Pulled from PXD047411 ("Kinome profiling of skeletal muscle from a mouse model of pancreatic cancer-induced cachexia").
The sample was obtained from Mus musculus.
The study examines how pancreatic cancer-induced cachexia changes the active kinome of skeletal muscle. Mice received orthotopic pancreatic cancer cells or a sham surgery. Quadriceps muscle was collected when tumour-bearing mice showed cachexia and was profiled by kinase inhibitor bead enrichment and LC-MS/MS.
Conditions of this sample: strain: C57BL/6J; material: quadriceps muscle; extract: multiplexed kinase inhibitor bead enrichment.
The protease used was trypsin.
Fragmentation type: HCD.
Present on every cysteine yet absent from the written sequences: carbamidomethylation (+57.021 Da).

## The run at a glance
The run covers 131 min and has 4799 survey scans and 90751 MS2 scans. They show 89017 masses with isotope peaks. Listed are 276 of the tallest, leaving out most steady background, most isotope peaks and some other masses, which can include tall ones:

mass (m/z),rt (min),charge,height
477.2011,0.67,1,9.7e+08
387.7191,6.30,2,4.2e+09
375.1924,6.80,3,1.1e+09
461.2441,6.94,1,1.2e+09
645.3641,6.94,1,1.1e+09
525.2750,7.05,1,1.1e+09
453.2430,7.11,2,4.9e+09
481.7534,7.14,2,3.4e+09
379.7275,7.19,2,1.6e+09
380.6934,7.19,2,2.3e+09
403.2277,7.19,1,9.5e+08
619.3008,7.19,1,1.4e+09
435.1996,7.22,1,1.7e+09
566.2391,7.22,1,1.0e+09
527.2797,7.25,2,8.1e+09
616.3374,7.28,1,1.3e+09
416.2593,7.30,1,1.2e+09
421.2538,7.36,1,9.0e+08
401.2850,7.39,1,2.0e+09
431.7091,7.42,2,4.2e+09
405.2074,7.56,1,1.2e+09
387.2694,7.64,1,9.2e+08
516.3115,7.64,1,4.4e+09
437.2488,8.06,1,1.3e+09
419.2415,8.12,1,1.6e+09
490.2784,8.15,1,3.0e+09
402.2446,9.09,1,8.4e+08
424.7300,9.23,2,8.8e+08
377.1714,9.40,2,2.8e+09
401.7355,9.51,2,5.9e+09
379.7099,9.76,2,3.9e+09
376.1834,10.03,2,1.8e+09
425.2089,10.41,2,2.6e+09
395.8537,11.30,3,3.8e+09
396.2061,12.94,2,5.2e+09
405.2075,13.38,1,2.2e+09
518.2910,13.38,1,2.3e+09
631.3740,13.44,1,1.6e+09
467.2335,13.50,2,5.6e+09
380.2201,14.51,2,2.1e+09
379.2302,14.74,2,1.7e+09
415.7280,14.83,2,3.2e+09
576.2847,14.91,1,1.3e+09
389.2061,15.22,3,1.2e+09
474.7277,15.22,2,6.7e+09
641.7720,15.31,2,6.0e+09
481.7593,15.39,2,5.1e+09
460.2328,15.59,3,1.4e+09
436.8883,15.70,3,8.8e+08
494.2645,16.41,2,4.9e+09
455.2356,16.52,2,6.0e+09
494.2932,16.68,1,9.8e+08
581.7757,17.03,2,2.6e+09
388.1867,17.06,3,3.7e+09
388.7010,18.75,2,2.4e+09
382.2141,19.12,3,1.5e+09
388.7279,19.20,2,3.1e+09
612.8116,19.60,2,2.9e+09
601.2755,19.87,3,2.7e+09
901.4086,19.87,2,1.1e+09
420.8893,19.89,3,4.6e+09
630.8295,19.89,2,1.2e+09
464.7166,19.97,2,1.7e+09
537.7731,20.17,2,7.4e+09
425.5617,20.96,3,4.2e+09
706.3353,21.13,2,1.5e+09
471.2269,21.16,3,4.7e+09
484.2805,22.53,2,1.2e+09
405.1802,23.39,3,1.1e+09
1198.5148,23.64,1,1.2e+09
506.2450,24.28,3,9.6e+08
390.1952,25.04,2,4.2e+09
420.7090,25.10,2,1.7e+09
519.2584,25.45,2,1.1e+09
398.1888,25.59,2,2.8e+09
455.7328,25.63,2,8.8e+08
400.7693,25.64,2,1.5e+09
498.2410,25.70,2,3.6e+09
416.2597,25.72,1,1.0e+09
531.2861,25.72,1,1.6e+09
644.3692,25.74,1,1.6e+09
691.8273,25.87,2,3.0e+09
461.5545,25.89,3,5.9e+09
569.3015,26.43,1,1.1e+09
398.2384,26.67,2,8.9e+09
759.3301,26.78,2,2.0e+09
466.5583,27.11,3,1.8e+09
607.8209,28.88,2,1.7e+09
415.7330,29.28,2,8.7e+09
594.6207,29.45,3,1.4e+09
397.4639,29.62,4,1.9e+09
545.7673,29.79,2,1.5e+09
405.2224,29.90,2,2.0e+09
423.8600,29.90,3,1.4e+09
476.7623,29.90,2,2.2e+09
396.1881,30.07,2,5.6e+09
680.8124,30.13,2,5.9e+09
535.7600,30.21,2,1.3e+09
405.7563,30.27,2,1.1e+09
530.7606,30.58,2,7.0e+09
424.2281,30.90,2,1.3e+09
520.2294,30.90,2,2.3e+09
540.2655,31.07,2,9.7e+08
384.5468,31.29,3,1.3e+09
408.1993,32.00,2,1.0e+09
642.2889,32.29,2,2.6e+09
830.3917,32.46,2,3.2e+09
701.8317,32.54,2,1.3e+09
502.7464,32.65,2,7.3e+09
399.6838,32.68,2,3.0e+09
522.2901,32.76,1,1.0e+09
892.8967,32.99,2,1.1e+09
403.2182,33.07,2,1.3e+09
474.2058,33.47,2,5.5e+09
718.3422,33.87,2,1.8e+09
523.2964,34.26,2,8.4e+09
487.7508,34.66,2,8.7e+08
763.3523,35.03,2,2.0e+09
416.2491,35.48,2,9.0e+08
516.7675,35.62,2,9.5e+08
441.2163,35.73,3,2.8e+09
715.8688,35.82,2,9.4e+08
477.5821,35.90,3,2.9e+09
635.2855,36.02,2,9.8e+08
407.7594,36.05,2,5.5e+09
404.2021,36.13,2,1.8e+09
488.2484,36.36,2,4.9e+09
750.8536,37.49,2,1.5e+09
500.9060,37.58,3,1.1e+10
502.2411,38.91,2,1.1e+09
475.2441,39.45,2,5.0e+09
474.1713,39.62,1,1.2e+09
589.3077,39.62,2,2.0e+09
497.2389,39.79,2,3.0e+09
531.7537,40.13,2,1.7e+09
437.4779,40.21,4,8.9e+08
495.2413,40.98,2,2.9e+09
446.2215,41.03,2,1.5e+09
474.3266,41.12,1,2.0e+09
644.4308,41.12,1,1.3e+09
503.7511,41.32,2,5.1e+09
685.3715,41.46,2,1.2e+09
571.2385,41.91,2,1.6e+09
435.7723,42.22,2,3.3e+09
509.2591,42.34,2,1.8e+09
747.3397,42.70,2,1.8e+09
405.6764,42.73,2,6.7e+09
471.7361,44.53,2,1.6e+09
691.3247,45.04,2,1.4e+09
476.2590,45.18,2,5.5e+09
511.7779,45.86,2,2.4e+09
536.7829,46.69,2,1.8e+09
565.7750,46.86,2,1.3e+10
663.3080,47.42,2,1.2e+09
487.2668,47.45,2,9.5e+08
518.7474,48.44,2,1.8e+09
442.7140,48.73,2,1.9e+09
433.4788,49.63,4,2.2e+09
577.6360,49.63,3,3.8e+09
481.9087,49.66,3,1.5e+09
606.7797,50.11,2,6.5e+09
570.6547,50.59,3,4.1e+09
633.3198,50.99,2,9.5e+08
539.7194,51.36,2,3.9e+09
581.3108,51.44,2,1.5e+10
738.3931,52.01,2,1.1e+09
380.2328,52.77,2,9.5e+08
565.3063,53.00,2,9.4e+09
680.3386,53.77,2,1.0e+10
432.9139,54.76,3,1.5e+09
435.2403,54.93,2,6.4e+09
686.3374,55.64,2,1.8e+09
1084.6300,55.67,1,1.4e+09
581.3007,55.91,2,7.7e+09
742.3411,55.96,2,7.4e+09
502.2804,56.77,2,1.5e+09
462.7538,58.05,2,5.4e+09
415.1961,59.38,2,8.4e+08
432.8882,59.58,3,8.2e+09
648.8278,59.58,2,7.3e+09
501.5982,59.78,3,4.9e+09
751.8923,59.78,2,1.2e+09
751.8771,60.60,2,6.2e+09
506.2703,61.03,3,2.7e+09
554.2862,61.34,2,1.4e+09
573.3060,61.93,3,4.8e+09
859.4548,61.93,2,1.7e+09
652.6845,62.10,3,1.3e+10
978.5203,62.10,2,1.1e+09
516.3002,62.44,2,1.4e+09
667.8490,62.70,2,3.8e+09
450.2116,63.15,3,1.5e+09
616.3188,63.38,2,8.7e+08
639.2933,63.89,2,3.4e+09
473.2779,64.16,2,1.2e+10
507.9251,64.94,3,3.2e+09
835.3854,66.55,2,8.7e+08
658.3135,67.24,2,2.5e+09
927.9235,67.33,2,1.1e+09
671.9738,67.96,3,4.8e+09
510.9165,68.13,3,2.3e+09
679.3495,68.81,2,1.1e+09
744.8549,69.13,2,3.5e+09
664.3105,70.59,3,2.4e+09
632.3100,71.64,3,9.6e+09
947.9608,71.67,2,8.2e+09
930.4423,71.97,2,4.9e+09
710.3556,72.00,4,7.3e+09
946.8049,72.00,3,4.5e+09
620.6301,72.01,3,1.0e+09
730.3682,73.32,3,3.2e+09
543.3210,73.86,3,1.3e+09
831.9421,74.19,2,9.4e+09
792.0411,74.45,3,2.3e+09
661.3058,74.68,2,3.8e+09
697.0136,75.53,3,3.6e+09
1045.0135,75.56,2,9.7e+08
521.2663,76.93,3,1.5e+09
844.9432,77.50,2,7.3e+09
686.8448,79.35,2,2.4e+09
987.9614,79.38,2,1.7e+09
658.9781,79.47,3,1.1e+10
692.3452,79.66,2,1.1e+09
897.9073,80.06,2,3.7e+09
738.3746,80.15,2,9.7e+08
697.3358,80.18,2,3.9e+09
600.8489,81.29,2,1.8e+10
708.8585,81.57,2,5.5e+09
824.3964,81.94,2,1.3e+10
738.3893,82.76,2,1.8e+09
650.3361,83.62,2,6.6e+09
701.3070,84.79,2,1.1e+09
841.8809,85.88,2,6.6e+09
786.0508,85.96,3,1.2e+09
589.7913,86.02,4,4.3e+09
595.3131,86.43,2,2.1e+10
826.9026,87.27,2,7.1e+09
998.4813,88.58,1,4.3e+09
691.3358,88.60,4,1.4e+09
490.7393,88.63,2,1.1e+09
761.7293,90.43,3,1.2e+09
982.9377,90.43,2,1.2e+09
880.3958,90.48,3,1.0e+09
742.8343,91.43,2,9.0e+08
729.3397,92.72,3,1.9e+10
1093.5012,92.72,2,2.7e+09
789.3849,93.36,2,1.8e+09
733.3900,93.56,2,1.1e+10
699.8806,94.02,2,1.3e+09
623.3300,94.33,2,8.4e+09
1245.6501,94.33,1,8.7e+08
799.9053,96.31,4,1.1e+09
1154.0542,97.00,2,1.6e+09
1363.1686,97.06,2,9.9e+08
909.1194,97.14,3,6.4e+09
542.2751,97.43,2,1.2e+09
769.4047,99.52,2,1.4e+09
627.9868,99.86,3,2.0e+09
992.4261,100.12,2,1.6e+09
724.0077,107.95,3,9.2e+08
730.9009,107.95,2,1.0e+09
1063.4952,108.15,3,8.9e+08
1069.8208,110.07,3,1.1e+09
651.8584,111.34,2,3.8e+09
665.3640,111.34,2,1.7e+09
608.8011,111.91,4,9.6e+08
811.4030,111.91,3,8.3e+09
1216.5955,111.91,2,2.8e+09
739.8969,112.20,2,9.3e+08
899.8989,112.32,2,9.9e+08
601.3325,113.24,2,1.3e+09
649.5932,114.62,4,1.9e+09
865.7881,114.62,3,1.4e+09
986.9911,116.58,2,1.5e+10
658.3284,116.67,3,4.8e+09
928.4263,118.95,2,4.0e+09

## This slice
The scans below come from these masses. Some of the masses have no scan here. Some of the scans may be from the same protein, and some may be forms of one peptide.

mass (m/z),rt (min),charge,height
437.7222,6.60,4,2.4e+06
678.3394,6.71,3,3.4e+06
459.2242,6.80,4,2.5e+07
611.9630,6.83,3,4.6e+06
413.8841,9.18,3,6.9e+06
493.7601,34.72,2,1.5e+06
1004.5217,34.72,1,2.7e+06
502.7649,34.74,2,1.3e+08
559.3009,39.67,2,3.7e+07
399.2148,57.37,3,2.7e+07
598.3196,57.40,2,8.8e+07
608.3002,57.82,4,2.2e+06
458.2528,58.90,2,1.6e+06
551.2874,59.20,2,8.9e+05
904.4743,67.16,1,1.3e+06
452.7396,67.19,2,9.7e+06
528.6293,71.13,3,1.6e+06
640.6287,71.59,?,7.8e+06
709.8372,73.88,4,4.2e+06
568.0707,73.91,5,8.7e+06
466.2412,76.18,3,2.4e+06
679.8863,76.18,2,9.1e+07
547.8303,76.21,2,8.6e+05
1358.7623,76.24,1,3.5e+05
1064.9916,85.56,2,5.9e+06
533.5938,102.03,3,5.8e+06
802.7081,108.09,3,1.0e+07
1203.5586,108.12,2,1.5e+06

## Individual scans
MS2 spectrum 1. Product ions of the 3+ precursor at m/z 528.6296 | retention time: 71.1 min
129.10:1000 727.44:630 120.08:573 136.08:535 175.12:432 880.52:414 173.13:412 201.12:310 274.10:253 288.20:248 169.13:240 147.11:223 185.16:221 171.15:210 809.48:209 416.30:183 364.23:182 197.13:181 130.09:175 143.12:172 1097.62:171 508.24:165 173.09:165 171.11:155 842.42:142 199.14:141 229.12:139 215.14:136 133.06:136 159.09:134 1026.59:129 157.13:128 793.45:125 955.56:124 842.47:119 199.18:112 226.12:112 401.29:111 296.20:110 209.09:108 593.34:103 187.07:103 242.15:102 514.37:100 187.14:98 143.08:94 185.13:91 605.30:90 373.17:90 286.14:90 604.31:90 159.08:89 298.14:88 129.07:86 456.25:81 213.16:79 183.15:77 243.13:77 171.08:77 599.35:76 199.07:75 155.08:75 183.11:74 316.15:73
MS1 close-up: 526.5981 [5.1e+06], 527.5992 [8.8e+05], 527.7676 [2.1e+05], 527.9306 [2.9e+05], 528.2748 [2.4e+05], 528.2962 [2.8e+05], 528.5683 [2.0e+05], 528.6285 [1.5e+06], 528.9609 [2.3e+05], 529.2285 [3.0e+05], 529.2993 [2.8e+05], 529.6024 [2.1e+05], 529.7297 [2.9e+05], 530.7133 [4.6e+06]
Explained peaks: y1 (175.12); y2 (288.20); y3 (401.29); y4 (514.37); y7 (809.48); y8 (880.52); b4 (508.24); b2-H2O (226.12); imm(Y) (136.08)
Candidate sequences:
1. DKYTPVAD[Dehydrated]TPILIR [weak]
2. DKYTPVADT[Dehydrated]PILIR [very weak]
Protein: Nebulin (Neb, A0A571BF58)

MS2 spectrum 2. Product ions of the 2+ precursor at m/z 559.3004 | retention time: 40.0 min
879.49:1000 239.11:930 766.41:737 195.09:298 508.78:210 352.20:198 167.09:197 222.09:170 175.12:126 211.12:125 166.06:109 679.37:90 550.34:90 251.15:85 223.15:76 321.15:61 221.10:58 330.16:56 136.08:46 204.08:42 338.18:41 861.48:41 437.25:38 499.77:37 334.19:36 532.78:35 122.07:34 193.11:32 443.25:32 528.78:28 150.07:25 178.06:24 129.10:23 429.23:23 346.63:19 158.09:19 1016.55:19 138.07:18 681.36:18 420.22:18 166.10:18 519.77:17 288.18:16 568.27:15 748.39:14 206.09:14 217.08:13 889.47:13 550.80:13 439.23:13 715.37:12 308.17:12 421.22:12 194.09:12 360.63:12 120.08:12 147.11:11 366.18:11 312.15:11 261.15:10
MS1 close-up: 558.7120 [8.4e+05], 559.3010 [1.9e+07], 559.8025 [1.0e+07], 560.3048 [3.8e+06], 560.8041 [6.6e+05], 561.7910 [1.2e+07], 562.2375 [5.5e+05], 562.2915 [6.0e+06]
Explained peaks: y1 (175.12); y2 (338.18); y3 (437.25); y4 (550.34); y5 (679.37); y6 (766.41); y7 (879.49); y8 (1016.55); y8(2+) (508.78); b2 (239.11); b3 (352.20); b4 (439.23); b5 (568.27); b6 (681.36); y1-NH3 (158.09); y2-NH3 (321.15); y3-NH3 (420.22); y6-H2O (748.39); y7-H2O (861.48); y8-H2O(2+) (499.77); b2-H2O (221.10); b3-H2O (334.19); b4-H2O (421.22); a2 (211.12); internal SE (217.08); internal HL-CO (223.15); internal HL (251.15); internal LSE-H2O (312.15); internal LSE (330.16); internal SELV (429.23); internal LSEL (443.25); imm(Y) (136.08)
Candidate sequences:
1. THLSELVYR [very strong]
Protein: Nebulin (Neb, A0A571BF58)

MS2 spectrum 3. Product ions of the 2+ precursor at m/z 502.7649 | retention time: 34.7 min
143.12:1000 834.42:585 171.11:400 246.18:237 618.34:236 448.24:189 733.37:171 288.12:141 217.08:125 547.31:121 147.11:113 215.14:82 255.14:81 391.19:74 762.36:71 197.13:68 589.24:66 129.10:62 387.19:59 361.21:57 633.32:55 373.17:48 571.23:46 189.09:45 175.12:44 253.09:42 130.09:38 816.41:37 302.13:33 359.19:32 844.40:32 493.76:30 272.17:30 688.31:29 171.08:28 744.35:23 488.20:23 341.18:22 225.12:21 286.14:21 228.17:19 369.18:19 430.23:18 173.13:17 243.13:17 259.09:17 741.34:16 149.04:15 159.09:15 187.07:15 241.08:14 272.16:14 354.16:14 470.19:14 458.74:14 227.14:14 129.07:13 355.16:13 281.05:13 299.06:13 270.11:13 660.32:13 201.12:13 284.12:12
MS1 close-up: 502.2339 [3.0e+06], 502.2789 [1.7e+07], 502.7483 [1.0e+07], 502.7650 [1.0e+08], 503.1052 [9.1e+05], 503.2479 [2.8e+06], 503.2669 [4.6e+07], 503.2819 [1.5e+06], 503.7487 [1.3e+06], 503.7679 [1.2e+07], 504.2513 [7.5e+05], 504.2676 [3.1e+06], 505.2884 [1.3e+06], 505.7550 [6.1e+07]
Explained peaks: y1 (147.11); y2 (246.18); y3 (361.21); y4 (448.24); y5 (547.31); y6 (618.34); y7 (733.37); y8 (834.42); b2 (171.11); b3 (272.16); b4 (387.19); y1-H2O (129.10); y1-NH3 (130.09); y2-H2O (228.17); y4-H2O (430.23); y8-H2O (816.41); b4-H2O (369.18); b8-H2O (741.34); a2 (143.12); a4 (359.19); p-H2O(2+) (493.76); internal VT-CO (173.13); internal DA (187.07); internal TD-CO (189.09); internal VT (201.12); internal TD (217.08); internal TDA-H2O (270.11); internal VSD-H2O (284.12); internal DAV (286.14); internal TDA (288.12); internal VSD (302.13); internal DAVS (373.17)
Candidate sequences:
1. AVTDAVSDVK [very strong]
Protein: Nebulin (Neb, A0A571BF58)

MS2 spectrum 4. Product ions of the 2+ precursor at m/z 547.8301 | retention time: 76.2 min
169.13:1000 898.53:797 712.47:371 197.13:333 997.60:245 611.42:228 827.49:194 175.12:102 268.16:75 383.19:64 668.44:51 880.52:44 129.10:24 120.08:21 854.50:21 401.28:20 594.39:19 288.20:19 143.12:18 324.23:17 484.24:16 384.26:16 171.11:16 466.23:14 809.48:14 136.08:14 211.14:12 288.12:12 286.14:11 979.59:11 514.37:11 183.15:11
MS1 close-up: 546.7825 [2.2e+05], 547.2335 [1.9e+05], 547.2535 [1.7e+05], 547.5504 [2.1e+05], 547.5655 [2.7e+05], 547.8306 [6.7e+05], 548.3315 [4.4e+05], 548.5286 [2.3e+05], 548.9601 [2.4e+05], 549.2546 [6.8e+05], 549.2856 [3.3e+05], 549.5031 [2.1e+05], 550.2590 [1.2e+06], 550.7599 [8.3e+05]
Explained peaks: y1 (175.12); y2 (288.20); y3 (401.28); y4 (514.37); y5 (611.42); y6 (712.47); y7 (827.49); y8 (898.53); y9 (997.60); b2 (197.13); b3 (268.16); b4 (383.19); b5 (484.24); y3-NH3 (384.26); y5-NH3 (594.39); y7-H2O (809.48); y8-H2O (880.52); y9-H2O (979.59); b5-H2O (466.23); a2 (169.13); internal VA-CO (143.12); internal VA (171.11); internal PI-CO (183.15); internal PI (211.14); internal VAD (286.14); internal ADT (288.12); internal PIL (324.23)
Candidate sequences:
1. PVADTPILIR [very strong]
Protein: Nebulin (Neb, A0A571BF58)

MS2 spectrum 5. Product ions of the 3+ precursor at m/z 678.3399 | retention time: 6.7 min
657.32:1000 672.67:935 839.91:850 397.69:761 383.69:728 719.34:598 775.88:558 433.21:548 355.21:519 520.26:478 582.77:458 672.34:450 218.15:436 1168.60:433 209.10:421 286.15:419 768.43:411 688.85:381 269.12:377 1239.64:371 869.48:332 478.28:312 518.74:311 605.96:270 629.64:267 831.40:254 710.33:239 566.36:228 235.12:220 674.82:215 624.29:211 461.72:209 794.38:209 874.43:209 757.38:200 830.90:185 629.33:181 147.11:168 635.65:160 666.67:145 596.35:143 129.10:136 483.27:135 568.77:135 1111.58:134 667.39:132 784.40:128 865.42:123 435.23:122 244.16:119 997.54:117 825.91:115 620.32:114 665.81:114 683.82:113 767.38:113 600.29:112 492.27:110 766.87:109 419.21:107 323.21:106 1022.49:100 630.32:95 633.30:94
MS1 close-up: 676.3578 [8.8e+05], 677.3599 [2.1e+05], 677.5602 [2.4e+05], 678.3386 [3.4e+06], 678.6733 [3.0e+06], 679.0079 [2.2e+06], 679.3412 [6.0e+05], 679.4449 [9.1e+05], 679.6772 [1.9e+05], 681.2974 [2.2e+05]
Explained peaks: y1 (147.11); y2 (218.15); y3 (355.21); y4 (483.27); y5 (596.35); y7 (768.43); y8 (869.48); y9 (997.54); y10 (1111.58); y11 (1168.60); y12 (1239.64); y12(2+) (620.32); y13(2+) (688.85); y14(2+) (757.38); y15(2+) (825.91); y16(2+) (874.43); b2 (286.15); b4 (520.26); b5 (657.32); b6 (794.38); b6(2+) (397.69); b7 (865.42); b7(2+) (433.21); b8(2+) (461.72); b9(2+) (518.74); b10(2+) (582.77); b11(2+) (633.30); b12(2+) (683.82); b13(2+) (719.34); b14(2+) (775.88); b15(2+) (839.91); y1-H2O (129.10); b2-NH3 (269.12); b11-H2O(2+) (624.29); b12-H2O(2+) (674.82); b13-H2O(2+) (710.33); b14-H2O(2+) (766.87); b15-H2O(2+) (830.90); b15-NH3(2+) (831.40); a4 (492.27); a5 (629.33); p-H2O(3+) (672.34); p-NH3(3+) (672.67); internal HA (209.10); internal PH (235.12); b14-H2O(2+) 13C (767.38)
Candidate sequences:
1. ERPHHHAGNQTTALQHAK [very strong]
Protein: Nebulin (Neb, A0A571BF58)

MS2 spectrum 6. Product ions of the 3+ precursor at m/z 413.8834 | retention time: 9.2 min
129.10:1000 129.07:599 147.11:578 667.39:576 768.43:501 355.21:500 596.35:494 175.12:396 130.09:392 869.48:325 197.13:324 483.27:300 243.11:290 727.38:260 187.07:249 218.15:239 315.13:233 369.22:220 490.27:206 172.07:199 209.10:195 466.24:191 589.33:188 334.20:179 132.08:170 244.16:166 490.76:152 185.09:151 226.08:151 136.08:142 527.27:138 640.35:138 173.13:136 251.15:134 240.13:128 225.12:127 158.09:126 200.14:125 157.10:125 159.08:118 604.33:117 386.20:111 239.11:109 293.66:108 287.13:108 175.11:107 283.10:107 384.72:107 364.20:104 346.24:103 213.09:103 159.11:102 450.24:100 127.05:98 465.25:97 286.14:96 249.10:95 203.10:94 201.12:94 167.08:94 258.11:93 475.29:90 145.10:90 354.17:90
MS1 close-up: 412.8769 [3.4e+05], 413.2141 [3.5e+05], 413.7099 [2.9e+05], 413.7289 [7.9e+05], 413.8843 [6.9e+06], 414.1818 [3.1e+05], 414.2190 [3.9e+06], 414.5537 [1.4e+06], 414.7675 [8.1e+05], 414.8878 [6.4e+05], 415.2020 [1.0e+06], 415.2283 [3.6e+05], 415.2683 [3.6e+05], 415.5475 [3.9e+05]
Relative to scan 5, the neutral mass is about 793.37 Da lighter. Shared peaks include scan 5's y1, y2, y3, y4, y5, y7 and y8.
Explained peaks: y1 (147.11); y2 (218.15); y3 (355.21); y4 (483.27); y5 (596.35); y6 (667.39); y6(2+) (334.20); y7 (768.43); y7(2+) (384.72); y8 (869.48); b2 (129.07); b3 (243.11); y1-H2O (129.10); y1-NH3 (130.09); y2-H2O (200.14); y2-NH3 (201.12); y4-H2O (465.25); y4-NH3 (466.24); y9-H2O(2+) (490.27); y9-NH3(2+) (490.76); b3-NH3 (226.08); internal GN (172.07); internal TT-CO (175.11); internal TT-H2O (185.09); internal TT (203.10); internal HA (209.10); internal ALQH (450.24)
Candidate sequences:
1. AGNQTTALQHAK [very strong]
Protein: Nebulin (Neb, A0A571BF58)

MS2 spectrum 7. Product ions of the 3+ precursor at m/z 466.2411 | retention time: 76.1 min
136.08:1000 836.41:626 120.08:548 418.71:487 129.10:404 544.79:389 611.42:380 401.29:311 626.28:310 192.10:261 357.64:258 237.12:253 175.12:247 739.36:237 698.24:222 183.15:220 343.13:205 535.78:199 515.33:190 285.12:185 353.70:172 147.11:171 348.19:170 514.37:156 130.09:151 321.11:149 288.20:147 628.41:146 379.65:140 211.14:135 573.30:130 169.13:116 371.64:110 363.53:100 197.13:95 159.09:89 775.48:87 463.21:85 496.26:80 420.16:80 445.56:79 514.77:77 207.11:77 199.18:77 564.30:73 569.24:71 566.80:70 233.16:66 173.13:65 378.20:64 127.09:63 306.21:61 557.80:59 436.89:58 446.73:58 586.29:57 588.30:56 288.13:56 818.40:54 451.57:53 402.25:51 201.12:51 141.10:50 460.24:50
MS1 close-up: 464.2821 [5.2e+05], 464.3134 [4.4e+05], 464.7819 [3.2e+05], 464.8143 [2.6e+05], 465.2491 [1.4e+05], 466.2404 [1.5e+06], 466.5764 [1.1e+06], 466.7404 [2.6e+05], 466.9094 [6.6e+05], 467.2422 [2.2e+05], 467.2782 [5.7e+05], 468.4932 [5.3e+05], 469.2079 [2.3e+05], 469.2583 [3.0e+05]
Compared with scan 4, the neutral mass is about 302.06 Da heavier. The two peak together, so the shorter may have broken off the longer in the ion source. Recurring here: that scan's y1, y2, y3, y4 and y5.
Explained peaks: y1 (175.12); y2 (288.20); y3 (401.29); y4 (514.37); y5 (611.42); y5(2+) (306.21); y10(2+) (566.80); y10(3+) (378.20); y10-H2O(2+) (557.80); a2 (237.12); p-H2O(3+) (460.24); imm(Y) (136.08)
Candidate sequences:
1. YTPVADTPILIR plus a calcium ion in place of two protons (+37.947 Da), site not determined [strong]
Protein: Nebulin (Neb, A0A571BF58)

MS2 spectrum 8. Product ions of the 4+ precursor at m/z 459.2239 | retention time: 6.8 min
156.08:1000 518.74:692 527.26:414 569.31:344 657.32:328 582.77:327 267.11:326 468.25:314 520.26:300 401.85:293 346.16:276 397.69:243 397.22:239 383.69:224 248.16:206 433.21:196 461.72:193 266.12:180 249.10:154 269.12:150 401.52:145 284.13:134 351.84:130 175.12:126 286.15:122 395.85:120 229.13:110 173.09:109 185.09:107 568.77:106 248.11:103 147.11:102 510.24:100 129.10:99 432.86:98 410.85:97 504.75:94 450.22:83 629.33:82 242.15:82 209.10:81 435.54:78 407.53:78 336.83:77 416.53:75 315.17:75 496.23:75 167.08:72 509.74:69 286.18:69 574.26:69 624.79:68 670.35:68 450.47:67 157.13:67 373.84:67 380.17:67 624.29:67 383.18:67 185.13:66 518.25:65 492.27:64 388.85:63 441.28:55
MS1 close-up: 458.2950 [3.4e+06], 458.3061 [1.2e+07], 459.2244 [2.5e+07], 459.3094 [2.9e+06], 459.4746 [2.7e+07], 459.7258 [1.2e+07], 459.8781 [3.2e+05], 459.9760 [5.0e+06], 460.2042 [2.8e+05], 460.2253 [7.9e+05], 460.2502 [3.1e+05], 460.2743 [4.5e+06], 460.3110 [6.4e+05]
Relative to scan 5, this peptide measures about 199.13 Da lighter. Recurring here: that scan's b2, b4, b5, b6(2+), b7(2+), b8(2+), b9(2+) and b10(2+). Moved by the same mass: scan 5's y3 to 156.08 (y1 here), y4 to 284.13 (y2 here), y5 to 397.22 (y3 here), y7 to 569.31 (y5 here), y8 to 670.35 (y6 here).
Explained peaks: y1 (156.08); y2 (284.13); y3 (397.22); y4 (468.25); y5 (569.31); y6 (670.35); b2 (286.15); b4 (520.26); b5 (657.32); b6(2+) (397.69); b7(2+) (433.21); b8(2+) (461.72); b9(2+) (518.74); b9(3+) (346.16); b10(2+) (582.77); b10(3+) (388.85); y2-H2O (266.12); y2-NH3 (267.11); b2-NH3 (269.12); b9-H2O(2+) (509.74); b10-NH3(2+) (574.26); b11-H2O(2+) (624.29); a4 (492.27); a5 (629.33); internal AL-CO (157.13); internal TA (173.09); internal AL (185.13); internal HA (209.10); internal LQ (242.15); internal TAL (286.18); internal HAGN (380.17); b11-H2O(2+) 13C (624.79)
Candidate sequences:
1. ERPHHHAGNQTTALQH [very strong]
Protein: Nebulin (Neb, A0A571BF58)

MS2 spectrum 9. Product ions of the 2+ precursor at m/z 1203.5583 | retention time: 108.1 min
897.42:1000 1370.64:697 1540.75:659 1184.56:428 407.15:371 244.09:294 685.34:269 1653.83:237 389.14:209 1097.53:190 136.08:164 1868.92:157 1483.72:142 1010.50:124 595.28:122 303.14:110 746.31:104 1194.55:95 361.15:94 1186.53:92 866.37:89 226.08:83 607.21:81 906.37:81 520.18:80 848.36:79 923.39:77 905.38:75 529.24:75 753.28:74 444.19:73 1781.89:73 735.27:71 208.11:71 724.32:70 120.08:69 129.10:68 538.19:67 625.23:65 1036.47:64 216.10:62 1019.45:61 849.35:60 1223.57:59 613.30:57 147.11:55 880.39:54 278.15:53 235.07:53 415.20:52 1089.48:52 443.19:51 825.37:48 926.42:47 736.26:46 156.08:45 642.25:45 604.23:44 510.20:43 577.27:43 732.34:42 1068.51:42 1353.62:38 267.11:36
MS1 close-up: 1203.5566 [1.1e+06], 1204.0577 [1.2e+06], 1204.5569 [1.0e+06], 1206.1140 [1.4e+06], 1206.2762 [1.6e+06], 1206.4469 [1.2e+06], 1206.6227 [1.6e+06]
Explained peaks: y2 (303.14); y4 (529.24); y5 (685.34); y7 (897.42); y8 (1010.50); y9 (1097.53); y10 (1184.56); y11 (1370.64); y12 (1483.72); y13 (1540.75); y14 (1653.83); y15 (1781.89); y16 (1868.92); b2 (244.09); b3 (407.15); b4 (538.19); b5 (625.23); b6 (753.28); b7 (866.37); b8 (923.39); b9 (1036.47); y7-NH3 (880.39); y11-NH3 (1353.62); b2-H2O (226.08); b3-H2O (389.14); b4-H2O (520.18); b5-H2O (607.21); b6-H2O (735.27); b6-NH3 (736.26); b7-H2O (848.36); b7-NH3 (849.35); b8-H2O (905.38); b8-NH3 (906.37); b9-NH3 (1019.45); a2 (216.10); a4 (510.20); p-H2O(2+) (1194.55); internal EH (267.11); internal WSS (361.15); internal PDRPE (595.28); internal PDRPEH (732.34); imm(F) (120.08); imm(Y) (136.08)
Candidate sequences:
1. ENYMSQLGIWSSIPDRPEHF [very strong]
Protein: Nebulin (Neb, A0A571BF58)

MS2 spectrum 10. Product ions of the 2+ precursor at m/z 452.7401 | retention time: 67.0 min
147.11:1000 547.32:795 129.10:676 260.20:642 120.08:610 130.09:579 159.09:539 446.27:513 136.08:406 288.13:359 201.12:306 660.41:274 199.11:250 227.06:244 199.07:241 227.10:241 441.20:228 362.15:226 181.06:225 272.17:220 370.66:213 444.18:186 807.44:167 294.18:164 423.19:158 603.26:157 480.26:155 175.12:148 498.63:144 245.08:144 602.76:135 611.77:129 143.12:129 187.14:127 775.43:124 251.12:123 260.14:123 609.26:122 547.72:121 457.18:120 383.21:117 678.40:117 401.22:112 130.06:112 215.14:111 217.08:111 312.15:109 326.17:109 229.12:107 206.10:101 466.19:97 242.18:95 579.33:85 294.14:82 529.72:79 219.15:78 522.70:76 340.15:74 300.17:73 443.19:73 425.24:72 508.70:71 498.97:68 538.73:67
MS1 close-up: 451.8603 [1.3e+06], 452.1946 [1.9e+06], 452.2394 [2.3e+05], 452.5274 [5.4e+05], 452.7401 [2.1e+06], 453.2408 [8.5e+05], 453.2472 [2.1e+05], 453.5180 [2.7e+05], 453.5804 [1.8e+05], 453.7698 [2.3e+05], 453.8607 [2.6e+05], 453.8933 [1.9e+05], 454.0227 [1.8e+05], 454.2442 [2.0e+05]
Explained peaks: y1 (147.11); y2 (260.20); y3 (446.27); y4 (547.32); y5 (660.41); y6 (775.43); b2 (245.08); y1-H2O (129.10); y1-NH3 (130.09); y2-H2O (242.18); b2-H2O (227.06); b3-H2O (340.15); b4-H2O (441.20); a2 (217.08); internal LTW-H2O (383.21); internal LTW (401.22); imm(W) (159.09)
Candidate sequences:
1. EDLTWLK [very strong]
Protein: Nebulin (Neb, A0A571BF58)

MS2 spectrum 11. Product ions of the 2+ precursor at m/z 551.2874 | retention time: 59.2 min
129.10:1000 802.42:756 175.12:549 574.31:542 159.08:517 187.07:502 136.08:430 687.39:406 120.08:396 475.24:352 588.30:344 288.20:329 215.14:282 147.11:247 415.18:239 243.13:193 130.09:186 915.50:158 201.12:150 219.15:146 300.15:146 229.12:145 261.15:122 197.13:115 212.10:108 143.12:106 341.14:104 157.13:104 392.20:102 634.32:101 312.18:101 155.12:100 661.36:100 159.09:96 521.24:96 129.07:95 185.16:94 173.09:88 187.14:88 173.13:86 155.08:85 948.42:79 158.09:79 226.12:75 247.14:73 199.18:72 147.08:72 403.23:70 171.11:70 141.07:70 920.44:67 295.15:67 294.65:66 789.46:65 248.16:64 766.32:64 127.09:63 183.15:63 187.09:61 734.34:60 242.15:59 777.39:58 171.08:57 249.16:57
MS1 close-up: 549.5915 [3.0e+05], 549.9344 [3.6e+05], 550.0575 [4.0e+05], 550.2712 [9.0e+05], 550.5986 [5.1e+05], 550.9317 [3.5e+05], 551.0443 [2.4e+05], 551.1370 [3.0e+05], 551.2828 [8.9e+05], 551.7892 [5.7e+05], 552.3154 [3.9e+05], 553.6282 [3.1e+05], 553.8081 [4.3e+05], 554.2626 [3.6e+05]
Explained peaks: y1 (175.12); y2 (312.18); y3 (475.24); y4 (574.31); y5 (687.39); y6 (802.42); y7 (915.50); b2 (187.07); b3 (300.15); b4 (415.18); y1-NH3 (158.09); y2-NH3 (295.15); a2 (159.08); internal LD-CO (201.12); internal LD (229.12); imm(Y) (136.08)
Candidate sequences:
1. DALDIVYHR [very strong]
Protein: Nebulin (Neb, A0A571BF58)

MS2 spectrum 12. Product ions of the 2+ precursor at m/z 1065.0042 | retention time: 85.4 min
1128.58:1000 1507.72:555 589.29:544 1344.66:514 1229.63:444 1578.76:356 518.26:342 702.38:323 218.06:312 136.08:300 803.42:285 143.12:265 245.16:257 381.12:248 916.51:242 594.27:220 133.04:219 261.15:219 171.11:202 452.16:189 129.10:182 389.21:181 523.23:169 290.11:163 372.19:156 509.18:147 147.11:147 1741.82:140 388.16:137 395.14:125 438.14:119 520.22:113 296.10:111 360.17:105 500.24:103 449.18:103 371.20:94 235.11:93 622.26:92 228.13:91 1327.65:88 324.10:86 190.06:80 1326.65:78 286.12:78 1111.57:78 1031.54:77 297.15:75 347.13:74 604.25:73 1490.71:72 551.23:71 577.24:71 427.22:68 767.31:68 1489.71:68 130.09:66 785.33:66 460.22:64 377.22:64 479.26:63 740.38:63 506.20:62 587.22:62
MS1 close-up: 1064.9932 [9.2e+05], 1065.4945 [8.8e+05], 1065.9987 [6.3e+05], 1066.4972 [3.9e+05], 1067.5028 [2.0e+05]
Explained peaks: y1 (147.11); y2 (261.15); y3 (389.21); y4 (518.26); y5 (589.29); y6 (702.38); y7 (803.42); y8 (916.51); y9 (1031.54); y10 (1128.58); y11 (1229.63); y12 (1344.66); y13 (1507.72); y14 (1578.76); y15 (1741.82); b2 (171.11); b3 (228.13); b4 (388.16); b5 (551.23); b6 (622.26); b7 (785.33); y1-H2O (129.10); y1-NH3 (130.09); y3-H2O (371.20); y3-NH3 (372.19); y4-H2O (500.24); y10-NH3 (1111.57); y12-H2O (1326.65); y13-H2O (1489.71); b6-H2O (604.25); b7-H2O (767.31); a2 (143.12); a4 (360.17); a5 (523.23); a6 (594.27); internal GC-CO (190.06); internal GC (218.06); internal YA (235.11); internal CY-CO (296.10); internal CY (324.10); internal GCY (381.12); internal CYA (395.14); internal TPDL (427.22); internal GCYA (452.16); imm(C(cam)) (133.04); imm(Y) (136.08); y12-H2O 13C (1327.65); y13-H2O 13C (1490.71)
Candidate sequences:
1. GIGCYAYDTPDLTLAEQNK [strong]
Protein: Nebulin (Neb, A0A571BF58)

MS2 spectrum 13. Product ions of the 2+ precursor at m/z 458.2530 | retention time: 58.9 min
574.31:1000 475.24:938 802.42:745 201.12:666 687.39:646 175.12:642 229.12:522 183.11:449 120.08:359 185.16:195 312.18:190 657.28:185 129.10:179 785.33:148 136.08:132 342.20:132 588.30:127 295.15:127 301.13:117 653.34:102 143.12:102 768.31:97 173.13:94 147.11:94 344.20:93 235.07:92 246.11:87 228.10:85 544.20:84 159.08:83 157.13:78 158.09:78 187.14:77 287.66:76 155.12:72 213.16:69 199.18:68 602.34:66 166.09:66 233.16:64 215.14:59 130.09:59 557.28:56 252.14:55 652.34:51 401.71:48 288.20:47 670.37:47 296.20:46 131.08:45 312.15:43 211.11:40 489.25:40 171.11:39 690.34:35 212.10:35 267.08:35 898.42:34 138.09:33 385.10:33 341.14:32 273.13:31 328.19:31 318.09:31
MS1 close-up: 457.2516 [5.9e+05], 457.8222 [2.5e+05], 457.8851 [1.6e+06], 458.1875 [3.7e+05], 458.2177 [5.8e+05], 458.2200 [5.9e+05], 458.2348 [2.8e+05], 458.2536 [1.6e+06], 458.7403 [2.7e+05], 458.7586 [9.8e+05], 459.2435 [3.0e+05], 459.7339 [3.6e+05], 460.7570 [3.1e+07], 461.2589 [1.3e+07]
Relative to scan 11, the neutral mass is about 186.07 Da lighter. Recurring here: scan 11's y1, y2, y3, y4, y5 and y6. Moved by the same mass: that scan's b4 to 229.12 (b2 here).
Explained peaks: y1 (175.12); y2 (312.18); y3 (475.24); y4 (574.31); y4(2+) (287.66); y5 (687.39); y5(2+) (344.20); y6 (802.42); y6(2+) (401.71); b2 (229.12); b3 (342.20); y1-NH3 (158.09); y2-NH3 (295.15); y4-NH3 (557.28); y5-NH3 (670.37); b2-H2O (211.11); a2 (201.12); internal IV-CO (185.16); internal IV (213.16); internal YH-CO (273.13); internal YH (301.13); internal DIV (328.19); imm(Y) (136.08)
Candidate sequences:
1. LDIVYHR [very strong]
Protein: Nebulin (Neb, A0A571BF58)

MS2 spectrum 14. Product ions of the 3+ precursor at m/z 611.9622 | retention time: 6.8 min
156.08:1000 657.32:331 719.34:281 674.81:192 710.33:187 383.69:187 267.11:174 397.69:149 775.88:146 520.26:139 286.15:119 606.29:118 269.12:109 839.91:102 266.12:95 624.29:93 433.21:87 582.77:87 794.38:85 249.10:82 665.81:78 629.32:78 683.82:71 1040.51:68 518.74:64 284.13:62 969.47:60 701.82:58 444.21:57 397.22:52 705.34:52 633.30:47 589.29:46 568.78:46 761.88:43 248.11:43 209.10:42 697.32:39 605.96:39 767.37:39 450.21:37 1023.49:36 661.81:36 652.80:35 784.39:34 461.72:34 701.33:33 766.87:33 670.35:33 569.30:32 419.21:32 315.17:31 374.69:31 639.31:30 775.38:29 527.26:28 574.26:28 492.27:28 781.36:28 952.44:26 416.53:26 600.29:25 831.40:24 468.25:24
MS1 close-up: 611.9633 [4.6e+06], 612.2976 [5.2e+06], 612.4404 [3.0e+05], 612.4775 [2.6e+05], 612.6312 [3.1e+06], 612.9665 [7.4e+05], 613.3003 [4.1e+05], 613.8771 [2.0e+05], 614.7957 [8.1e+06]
Same neutral mass as scan 8, in a different charge state and at about the same time. Recurring here: scan 8's b9(2+), b10(2+), y1, y2, y3, y4, y5 and y6.
Explained peaks: y1 (156.08); y2 (284.13); y3 (397.22); y4 (468.25); y5 (569.30); y6 (670.35); y9 (969.47); y10 (1040.51); y11(2+) (589.29); b2 (286.15); b4 (520.26); b5 (657.32); b6 (794.38); b6(2+) (397.69); b7(2+) (433.21); b8(2+) (461.72); b9(2+) (518.74); b10(2+) (582.77); b11(2+) (633.30); b12(2+) (683.82); b13(2+) (719.34); b14(2+) (775.88); b15(2+) (839.91); y2-H2O (266.12); y2-NH3 (267.11); y9-NH3 (952.44); y10-NH3 (1023.49); b2-NH3 (269.12); b5-H2O (639.31); b11-H2O(2+) (624.29); b12-H2O(2+) (674.81); b13-H2O(2+) (710.33); b14-H2O(2+) (766.87); b14-NH3(2+) (767.37); b15-NH3(2+) (831.40); a4 (492.27); a5 (629.32); p-H2O(3+) (605.96); p-NH3(3+) (606.29); internal HA (209.10)
Candidate sequences:
1. ERPHHHAGNQTTALQH [very strong]
Protein: Nebulin (Neb, A0A571BF58)

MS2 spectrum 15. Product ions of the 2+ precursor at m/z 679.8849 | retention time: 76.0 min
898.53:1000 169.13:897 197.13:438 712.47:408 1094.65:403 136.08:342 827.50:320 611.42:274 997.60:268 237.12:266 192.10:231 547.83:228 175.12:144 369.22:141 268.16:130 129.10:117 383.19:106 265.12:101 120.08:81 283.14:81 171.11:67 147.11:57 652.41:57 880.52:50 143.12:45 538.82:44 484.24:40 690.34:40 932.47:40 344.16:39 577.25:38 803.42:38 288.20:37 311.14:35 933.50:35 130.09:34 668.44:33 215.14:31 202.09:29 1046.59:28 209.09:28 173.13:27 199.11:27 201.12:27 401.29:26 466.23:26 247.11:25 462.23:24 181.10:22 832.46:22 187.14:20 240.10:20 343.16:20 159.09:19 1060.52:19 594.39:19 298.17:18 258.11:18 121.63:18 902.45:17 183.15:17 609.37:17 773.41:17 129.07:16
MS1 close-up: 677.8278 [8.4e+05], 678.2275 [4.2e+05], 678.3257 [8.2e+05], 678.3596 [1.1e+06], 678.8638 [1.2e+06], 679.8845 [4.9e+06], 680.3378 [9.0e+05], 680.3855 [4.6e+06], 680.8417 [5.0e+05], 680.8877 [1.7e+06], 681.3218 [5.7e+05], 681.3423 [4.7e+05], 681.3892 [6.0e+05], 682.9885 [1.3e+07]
Compared with scan 7, the neutral mass is about 37.95 Da lighter. Recurring here: that scan's y1, y2, y3 and y5. Moved by the same mass, divided by the ion's charge: scan 7's y10(2+) to 547.83.
Explained peaks: y1 (175.12); y2 (288.20); y3 (401.29); y5 (611.42); y6 (712.47); y7 (827.50); y8 (898.53); y9 (997.60); y10 (1094.65); y10(2+) (547.83); b2 (265.12); y5-NH3 (594.39); y8-H2O (880.52); y10-H2O(2+) (538.82); b2-H2O (247.11); b3-H2O (344.16); a2 (237.12); internal PV-CO (169.13); internal TP-H2O (181.10); internal PV (197.13); internal TP (199.11); internal PVA (268.16); internal TPV (298.17); internal PVAD (383.19); internal PVADT (484.24); imm(Y) (136.08)
Candidate sequences:
1. YTPVADTPILIR [very strong]
Protein: Nebulin (Neb, A0A571BF58)
Likely also present: VAEQELLDASER, charge 2, m/z 680.34; its peaks: b2 (171.11); y4 (462.23); y5 (577.25); y6 (690.34); y7 (803.42); y8 (932.47); y9 (1060.52)

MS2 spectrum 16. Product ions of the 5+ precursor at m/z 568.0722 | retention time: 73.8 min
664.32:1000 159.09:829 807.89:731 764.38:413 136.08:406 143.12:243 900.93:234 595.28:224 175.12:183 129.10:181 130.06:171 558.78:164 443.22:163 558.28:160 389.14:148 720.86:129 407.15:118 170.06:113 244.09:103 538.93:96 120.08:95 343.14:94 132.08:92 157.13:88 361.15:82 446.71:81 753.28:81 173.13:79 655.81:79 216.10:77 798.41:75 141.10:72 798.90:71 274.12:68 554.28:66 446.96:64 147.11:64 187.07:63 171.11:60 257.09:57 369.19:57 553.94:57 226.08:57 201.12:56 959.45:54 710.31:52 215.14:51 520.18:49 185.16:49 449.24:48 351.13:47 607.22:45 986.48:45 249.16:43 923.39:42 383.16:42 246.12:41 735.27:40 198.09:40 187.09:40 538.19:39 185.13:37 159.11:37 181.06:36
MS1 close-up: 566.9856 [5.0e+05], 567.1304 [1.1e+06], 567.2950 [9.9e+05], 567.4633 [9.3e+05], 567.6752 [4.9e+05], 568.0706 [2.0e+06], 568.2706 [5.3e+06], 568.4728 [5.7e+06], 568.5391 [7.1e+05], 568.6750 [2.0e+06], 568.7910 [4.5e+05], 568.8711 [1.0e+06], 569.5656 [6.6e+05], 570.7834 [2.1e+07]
Relative to scan 9, this peptide measures about 430.22 Da heavier. The peaks in common include that scan's b2, b3, b4, b6 and b8. Shifted by that mass: scan 9's y4 to 959.45 (y7 here).
Explained peaks: y1 (175.12); y3 (449.24); y7 (959.45); y8(2+) (558.28); y10(2+) (664.32); y10(3+) (443.22); y11(2+) (720.86); y12(2+) (764.38); y13(2+) (807.89); y13(3+) (538.93); y14(2+) (900.93); b2 (244.09); b3 (407.15); b4 (538.19); b6 (753.28); b8 (923.39); y10-NH3(2+) (655.81); b2-H2O (226.08); b3-H2O (389.14); b4-H2O (520.18); b5-H2O (607.22); b6-H2O (735.27); a2 (216.10); internal LG-CO (143.12); internal LG (171.11); internal SI-CO (173.13); internal SI (201.12); internal WS-CO (246.12); internal WS (274.12); internal WSS-H2O (343.14); internal WSS (361.15); internal PDRPE (595.28); imm(F) (120.08); imm(Y) (136.08); imm(W) (159.09); y8(2+) 13C (558.78)
Candidate sequences:
1. ENYMSQLGIWSSIPDRPEHFHHR [very strong]
Protein: Nebulin (Neb, A0A571BF58)

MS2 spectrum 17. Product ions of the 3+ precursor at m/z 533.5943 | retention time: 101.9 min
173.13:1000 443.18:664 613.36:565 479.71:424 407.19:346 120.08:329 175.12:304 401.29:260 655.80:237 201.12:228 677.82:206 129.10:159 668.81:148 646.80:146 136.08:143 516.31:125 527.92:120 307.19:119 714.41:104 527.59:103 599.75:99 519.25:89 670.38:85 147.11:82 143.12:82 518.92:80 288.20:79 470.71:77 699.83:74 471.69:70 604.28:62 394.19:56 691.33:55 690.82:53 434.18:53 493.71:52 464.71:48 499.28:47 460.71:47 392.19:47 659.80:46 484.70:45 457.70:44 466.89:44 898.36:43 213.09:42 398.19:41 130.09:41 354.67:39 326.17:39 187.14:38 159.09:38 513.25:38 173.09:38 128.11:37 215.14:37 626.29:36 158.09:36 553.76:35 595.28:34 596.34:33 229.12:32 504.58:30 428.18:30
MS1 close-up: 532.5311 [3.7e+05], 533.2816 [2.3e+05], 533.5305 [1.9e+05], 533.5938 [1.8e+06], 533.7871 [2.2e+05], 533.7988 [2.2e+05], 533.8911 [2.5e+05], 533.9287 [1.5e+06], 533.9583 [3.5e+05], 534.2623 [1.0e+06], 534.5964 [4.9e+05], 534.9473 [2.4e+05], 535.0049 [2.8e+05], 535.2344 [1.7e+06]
Explained peaks: y1 (175.12); y2 (288.20); y3 (401.29); y4 (516.31); y5 (613.36); y5(2+) (307.19); y6 (714.41); y11(2+) (626.29); y12(2+) (699.83); y12(3+) (466.89); y13(3+) (504.58); b2 (201.12); y1-NH3 (158.09); y4-NH3 (499.28); y5-NH3 (596.34); y12-H2O(2+) (690.82); a2 (173.13); p-H2O(3+) (527.59); internal PD (213.09); internal DL (229.12); internal PDL (326.17); imm(F) (120.08); p-H2O(3+) 13C (527.92); y12-H2O(2+) 13C (691.33)
Candidate sequences:
1. SIFTSVPDTPDLLR plus a calcium ion in place of two protons (+37.947 Da), site not determined [strong]
Protein: Nebulin (Neb, A0A571BF58)

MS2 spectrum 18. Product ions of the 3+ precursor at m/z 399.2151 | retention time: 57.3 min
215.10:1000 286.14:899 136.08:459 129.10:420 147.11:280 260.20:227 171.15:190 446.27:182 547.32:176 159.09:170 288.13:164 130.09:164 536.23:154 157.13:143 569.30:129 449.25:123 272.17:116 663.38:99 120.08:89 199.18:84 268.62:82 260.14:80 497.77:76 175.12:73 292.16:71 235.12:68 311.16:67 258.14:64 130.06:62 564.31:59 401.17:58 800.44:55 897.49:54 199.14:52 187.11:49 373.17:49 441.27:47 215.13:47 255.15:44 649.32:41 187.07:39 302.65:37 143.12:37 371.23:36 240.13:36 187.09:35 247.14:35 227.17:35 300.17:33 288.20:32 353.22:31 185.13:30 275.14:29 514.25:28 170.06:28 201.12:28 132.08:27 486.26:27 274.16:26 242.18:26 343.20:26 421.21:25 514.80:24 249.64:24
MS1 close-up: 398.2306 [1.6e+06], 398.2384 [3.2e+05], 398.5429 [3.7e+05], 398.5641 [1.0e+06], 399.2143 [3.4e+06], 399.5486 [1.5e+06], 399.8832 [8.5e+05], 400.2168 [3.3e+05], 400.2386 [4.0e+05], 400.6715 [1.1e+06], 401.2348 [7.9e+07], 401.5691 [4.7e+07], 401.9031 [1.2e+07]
Relative to scan 10, this peptide measures about 291.16 Da heavier. Recurring here: that scan's y1, y2, y3 and y4. Moved by the same mass: scan 10's b2 to 536.23 (b4 here).
Explained peaks: y1 (147.11); y2 (260.20); y3 (446.27); y4 (547.32); y4(2+) (274.16); b2 (292.16); b3 (421.21); b4 (536.23); b4(2+) (268.62); b5 (649.32); y1-H2O (129.10); y1-NH3 (130.09); y2-H2O (242.18); y3-NH3(2+) (215.13); b2-NH3 (275.14); internal KED (373.17); internal KEDL (486.26); imm(Y) (136.08); imm(W) (159.09)
Candidate sequences:
1. YKEDLTWLK [very strong]
Protein: Nebulin (Neb, A0A571BF58)

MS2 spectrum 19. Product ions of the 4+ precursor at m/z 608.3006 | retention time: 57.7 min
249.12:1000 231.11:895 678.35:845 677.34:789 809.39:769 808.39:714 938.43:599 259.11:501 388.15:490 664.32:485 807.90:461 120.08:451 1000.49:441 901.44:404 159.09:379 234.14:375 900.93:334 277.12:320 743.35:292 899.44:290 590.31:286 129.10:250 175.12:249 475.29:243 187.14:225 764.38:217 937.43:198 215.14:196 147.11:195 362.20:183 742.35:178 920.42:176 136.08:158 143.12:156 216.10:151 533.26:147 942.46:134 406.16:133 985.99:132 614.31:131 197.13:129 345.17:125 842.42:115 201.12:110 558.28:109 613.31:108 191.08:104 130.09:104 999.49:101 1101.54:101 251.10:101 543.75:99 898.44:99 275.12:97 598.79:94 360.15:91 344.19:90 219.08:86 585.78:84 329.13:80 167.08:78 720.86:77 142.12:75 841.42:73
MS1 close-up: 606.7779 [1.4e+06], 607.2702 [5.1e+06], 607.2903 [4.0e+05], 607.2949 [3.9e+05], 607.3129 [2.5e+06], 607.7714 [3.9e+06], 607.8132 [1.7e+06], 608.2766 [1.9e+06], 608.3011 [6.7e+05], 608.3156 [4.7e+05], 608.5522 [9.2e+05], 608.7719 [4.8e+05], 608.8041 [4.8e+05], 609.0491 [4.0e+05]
Against scan 16, this peptide measures about 406.15 Da lighter. Recurring here: that scan's y1, y8(2+), y10(2+), y11(2+), y12(2+), y13(2+) and y14(2+).
Explained peaks: y1 (175.12); y8(2+) (558.28); y10(2+) (664.32); y11(2+) (720.86); y12(2+) (764.38); y13(2+) (807.90); y14(2+) (900.93); y16(2+) (985.99); b2 (219.08); b3-H2O (329.13); a2 (191.08); imm(F) (120.08); imm(W) (159.09); y13(2+) 13C (808.39); y14(2+) 13C (901.44)
Candidate sequences:
1. MSQLGIWSSIPDRPEHFHHR [strong]
Protein: Nebulin (Neb, A0A571BF58)

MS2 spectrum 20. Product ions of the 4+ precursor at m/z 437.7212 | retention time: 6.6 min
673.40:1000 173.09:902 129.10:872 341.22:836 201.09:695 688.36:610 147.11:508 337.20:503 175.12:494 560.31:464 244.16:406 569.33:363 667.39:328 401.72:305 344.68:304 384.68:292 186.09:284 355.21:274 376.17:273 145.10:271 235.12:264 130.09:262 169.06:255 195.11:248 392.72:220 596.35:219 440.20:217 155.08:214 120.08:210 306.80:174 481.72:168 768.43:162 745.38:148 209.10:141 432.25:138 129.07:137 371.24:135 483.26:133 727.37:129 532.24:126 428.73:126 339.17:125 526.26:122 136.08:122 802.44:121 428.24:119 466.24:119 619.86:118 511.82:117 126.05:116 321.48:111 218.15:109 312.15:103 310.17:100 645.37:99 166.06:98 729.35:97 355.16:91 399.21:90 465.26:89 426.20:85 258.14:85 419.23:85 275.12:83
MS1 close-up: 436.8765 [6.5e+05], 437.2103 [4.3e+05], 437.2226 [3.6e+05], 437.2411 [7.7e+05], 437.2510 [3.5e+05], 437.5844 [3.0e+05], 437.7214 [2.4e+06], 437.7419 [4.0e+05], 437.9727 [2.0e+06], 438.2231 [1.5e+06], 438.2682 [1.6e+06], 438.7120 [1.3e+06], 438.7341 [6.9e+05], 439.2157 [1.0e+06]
Relative to scan 5, this peptide measures about 285.14 Da lighter. The peaks in common include scan 5's y1, y2, y3, y4, y5 and y7. Shifted by that mass, divided by the ion's charge: scan 5's b4 to 235.12 (b2 here), b9(2+) to 376.17 (b7(2+) here), b10(2+) to 440.20 (b8(2+) here).
Explained peaks: y1 (147.11); y2 (218.15); y3 (355.21); y4 (483.26); y5 (596.35); y6 (667.39); y7 (768.43); b2 (235.12); b7(2+) (376.17); b8(2+) (440.20); y1-H2O (129.10); y1-NH3 (130.09); y4-H2O (465.26); y4-NH3 (466.24); b9-H2O(2+) (481.72); b10-H2O(2+) (532.24)
Candidate sequences:
1. PHHHAGNQTTALQHAK [very strong]
Protein: Nebulin (Neb, A0A571BF58)

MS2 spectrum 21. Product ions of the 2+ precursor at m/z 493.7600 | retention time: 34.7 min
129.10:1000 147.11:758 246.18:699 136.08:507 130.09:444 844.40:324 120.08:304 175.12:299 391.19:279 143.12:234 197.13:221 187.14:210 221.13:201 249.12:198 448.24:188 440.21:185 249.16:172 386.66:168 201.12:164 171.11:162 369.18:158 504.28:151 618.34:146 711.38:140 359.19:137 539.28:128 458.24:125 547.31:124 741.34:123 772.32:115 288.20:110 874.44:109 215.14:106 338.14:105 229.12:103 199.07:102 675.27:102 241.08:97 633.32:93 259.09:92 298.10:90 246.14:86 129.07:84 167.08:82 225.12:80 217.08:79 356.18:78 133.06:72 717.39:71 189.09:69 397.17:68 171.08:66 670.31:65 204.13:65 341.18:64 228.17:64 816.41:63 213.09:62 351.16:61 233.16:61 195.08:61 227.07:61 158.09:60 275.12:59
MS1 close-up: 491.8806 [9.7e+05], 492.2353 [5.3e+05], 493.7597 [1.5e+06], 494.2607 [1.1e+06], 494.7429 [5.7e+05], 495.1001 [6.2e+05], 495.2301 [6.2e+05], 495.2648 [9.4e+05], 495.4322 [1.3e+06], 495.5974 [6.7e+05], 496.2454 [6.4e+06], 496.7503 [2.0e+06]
Compared with scan 3, the neutral mass is about 18.01 Da lighter. The peaks in common include scan 3's b2, y1, y2, y4, y5 and y6. Moved by the same mass: scan 3's b4 to 369.18, y8 to 816.41.
Explained peaks: y1 (147.11); y2 (246.18); y4 (448.24); y5 (547.31); y6 (618.34); y8 (816.41); y9(2+) (458.24); b2 (171.11); b4 (369.18); b5 (440.21); b6 (539.28); b8 (741.34); y1-H2O (129.10); y1-NH3 (130.09); y2-H2O (228.17); b4-H2O (351.16); a2 (143.12); a4 (341.18)
Candidate sequences:
1. AVTD[Dehydrated]AVSDVK [weak]
2. AVT[Dehydrated]DAVSDVK [very weak]
Protein: Nebulin (Neb, A0A571BF58)

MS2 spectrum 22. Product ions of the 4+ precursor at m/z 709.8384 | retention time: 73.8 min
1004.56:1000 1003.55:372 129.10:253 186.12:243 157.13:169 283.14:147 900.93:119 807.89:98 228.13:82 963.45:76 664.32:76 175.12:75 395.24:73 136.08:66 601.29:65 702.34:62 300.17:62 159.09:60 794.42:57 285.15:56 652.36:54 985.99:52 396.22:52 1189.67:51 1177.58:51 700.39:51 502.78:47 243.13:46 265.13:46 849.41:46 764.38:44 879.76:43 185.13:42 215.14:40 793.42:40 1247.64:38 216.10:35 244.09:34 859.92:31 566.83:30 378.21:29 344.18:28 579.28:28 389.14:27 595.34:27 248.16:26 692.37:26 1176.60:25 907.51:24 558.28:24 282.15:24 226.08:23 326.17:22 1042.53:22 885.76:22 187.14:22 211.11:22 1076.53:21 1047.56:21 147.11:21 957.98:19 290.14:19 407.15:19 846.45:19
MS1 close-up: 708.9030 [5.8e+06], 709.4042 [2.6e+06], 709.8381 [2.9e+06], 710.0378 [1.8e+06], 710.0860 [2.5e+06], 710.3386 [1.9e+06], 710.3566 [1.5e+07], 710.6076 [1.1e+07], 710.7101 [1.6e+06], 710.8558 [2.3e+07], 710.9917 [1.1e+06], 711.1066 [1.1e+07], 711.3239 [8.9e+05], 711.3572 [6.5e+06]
The same neutral mass as scan 16, in a different charge state and at about the same time. Shared peaks include that scan's b2, b3, y1, y8(2+), y10(2+), y12(2+), y13(2+) and y14(2+).
Explained peaks: y1 (175.12); y8(2+) (558.28); y10(2+) (664.32); y12(2+) (764.38); y13(2+) (807.89); y14(2+) (900.93); y16(2+) (985.99); y17(2+) (1042.53); b2 (244.09); b3 (407.15); y4-NH3(2+) (290.14); b2-H2O (226.08); b3-H2O (389.14); a2 (216.10); imm(Y) (136.08); imm(W) (159.09)
Candidate sequences:
1. ENYMSQLGIWSSIPDRPEHFHHR [strong]
Protein: Nebulin (Neb, A0A571BF58)
Likely also present: IETLNFTPVDDR, charge 2, m/z 710.36; its peaks: b2 (243.13); b3 (344.18); y5 (601.29); y6 (702.34); y7 (849.41); y8 (963.45); y9 (1076.53); y10 (1177.58)

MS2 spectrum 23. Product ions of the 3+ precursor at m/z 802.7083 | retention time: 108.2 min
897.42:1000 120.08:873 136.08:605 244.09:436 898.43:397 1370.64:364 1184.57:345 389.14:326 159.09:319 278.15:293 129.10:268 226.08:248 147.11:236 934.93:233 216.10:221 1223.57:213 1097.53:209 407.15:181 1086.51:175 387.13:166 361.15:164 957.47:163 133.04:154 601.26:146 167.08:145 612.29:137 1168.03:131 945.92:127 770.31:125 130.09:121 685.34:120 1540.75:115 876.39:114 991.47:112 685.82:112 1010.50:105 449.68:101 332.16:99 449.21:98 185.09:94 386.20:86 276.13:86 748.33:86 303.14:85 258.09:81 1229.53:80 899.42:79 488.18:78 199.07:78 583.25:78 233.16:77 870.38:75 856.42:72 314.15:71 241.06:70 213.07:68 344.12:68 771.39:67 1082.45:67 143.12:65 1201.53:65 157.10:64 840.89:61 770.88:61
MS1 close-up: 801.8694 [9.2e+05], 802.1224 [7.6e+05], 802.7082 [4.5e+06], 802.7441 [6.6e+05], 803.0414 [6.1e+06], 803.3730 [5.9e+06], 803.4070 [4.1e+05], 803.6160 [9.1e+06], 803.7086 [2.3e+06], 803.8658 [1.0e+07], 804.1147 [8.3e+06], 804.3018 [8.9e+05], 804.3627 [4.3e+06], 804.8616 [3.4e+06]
The same neutral mass as scan 9, in a different charge state and at about the same time. Recurring here: scan 9's y2, y5, y7, y8, y9, y10, y11 and y13.
Explained peaks: y2 (303.14); y5 (685.34); y7 (897.42); y7(2+) (449.21); y8 (1010.50); y9 (1097.53); y10 (1184.57); y11 (1370.64); y11(2+) (685.82); y13 (1540.75); y13(2+) (770.88); b2 (244.09); b3 (407.15); b2-H2O (226.08); b3-H2O (389.14); a2 (216.10); internal WSS (361.15); internal SQLG (386.20); imm(F) (120.08); imm(Y) (136.08); imm(W) (159.09)
Candidate sequences:
1. ENYMSQLGIWSSIPDRPEHF [very strong]
Protein: Nebulin (Neb, A0A571BF58)

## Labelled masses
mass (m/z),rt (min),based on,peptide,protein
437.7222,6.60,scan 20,PHHHAGNQTTALQHAK,Neb
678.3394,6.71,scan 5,ERPHHHAGNQTTALQHAK,Neb
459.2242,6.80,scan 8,ERPHHHAGNQTTALQH,Neb
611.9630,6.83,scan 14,ERPHHHAGNQTTALQH,Neb
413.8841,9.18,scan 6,AGNQTTALQHAK,Neb
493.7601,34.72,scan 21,AVTD[Dehydrated]AVSDVK (site uncertain),Neb
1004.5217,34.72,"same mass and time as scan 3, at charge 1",AVTDAVSDVK,Neb
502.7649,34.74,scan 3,AVTDAVSDVK,Neb
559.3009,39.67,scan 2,THLSELVYR,Neb
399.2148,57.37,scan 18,YKEDLTWLK,Neb
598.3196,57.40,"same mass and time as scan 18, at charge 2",YKEDLTWLK,Neb
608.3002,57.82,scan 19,MSQLGIWSSIPDRPEHFHHR,Neb
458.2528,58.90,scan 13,LDIVYHR,Neb
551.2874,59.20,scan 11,DALDIVYHR,Neb
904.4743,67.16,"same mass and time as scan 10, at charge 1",EDLTWLK,Neb
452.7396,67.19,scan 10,EDLTWLK,Neb
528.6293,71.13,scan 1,DKYTPVAD[Dehydrated]TPILIR (site uncertain),Neb
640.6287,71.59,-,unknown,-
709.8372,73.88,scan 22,ENYMSQLGIWSSIPDRPEHFHHR,Neb
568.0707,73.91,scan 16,ENYMSQLGIWSSIPDRPEHFHHR,Neb
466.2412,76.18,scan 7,YTPVADTPILIR + a calcium ion in place of two protons (+37.947 Da) (site open),Neb
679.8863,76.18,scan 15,YTPVADTPILIR,Neb
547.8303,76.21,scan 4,PVADTPILIR,Neb
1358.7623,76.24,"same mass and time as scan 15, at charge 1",YTPVADTPILIR,Neb
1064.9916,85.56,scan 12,GIGCYAYDTPDLTLAEQNK,Neb
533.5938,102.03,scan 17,SIFTSVPDTPDLLR with a calcium ion in place of two protons (+37.947 Da) (unlocalised),Neb
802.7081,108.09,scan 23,ENYMSQLGIWSSIPDRPEHF,Neb
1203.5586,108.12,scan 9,ENYMSQLGIWSSIPDRPEHF,Neb

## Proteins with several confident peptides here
- Scans 1, 2, 3, 4, 5, 6, 7, 8, 9, 10, 11, 12, 13, 14, 15, 16, 17, 18, 19, 20, 21, 22 and 23: 18 peptides of Nebulin (Neb, A0A571BF58). These scans cover residues 5878-5886, 5894-5907, 5927-5944, 5964-5977, 6006-6014 and 6027-6087 of its 7523 residues.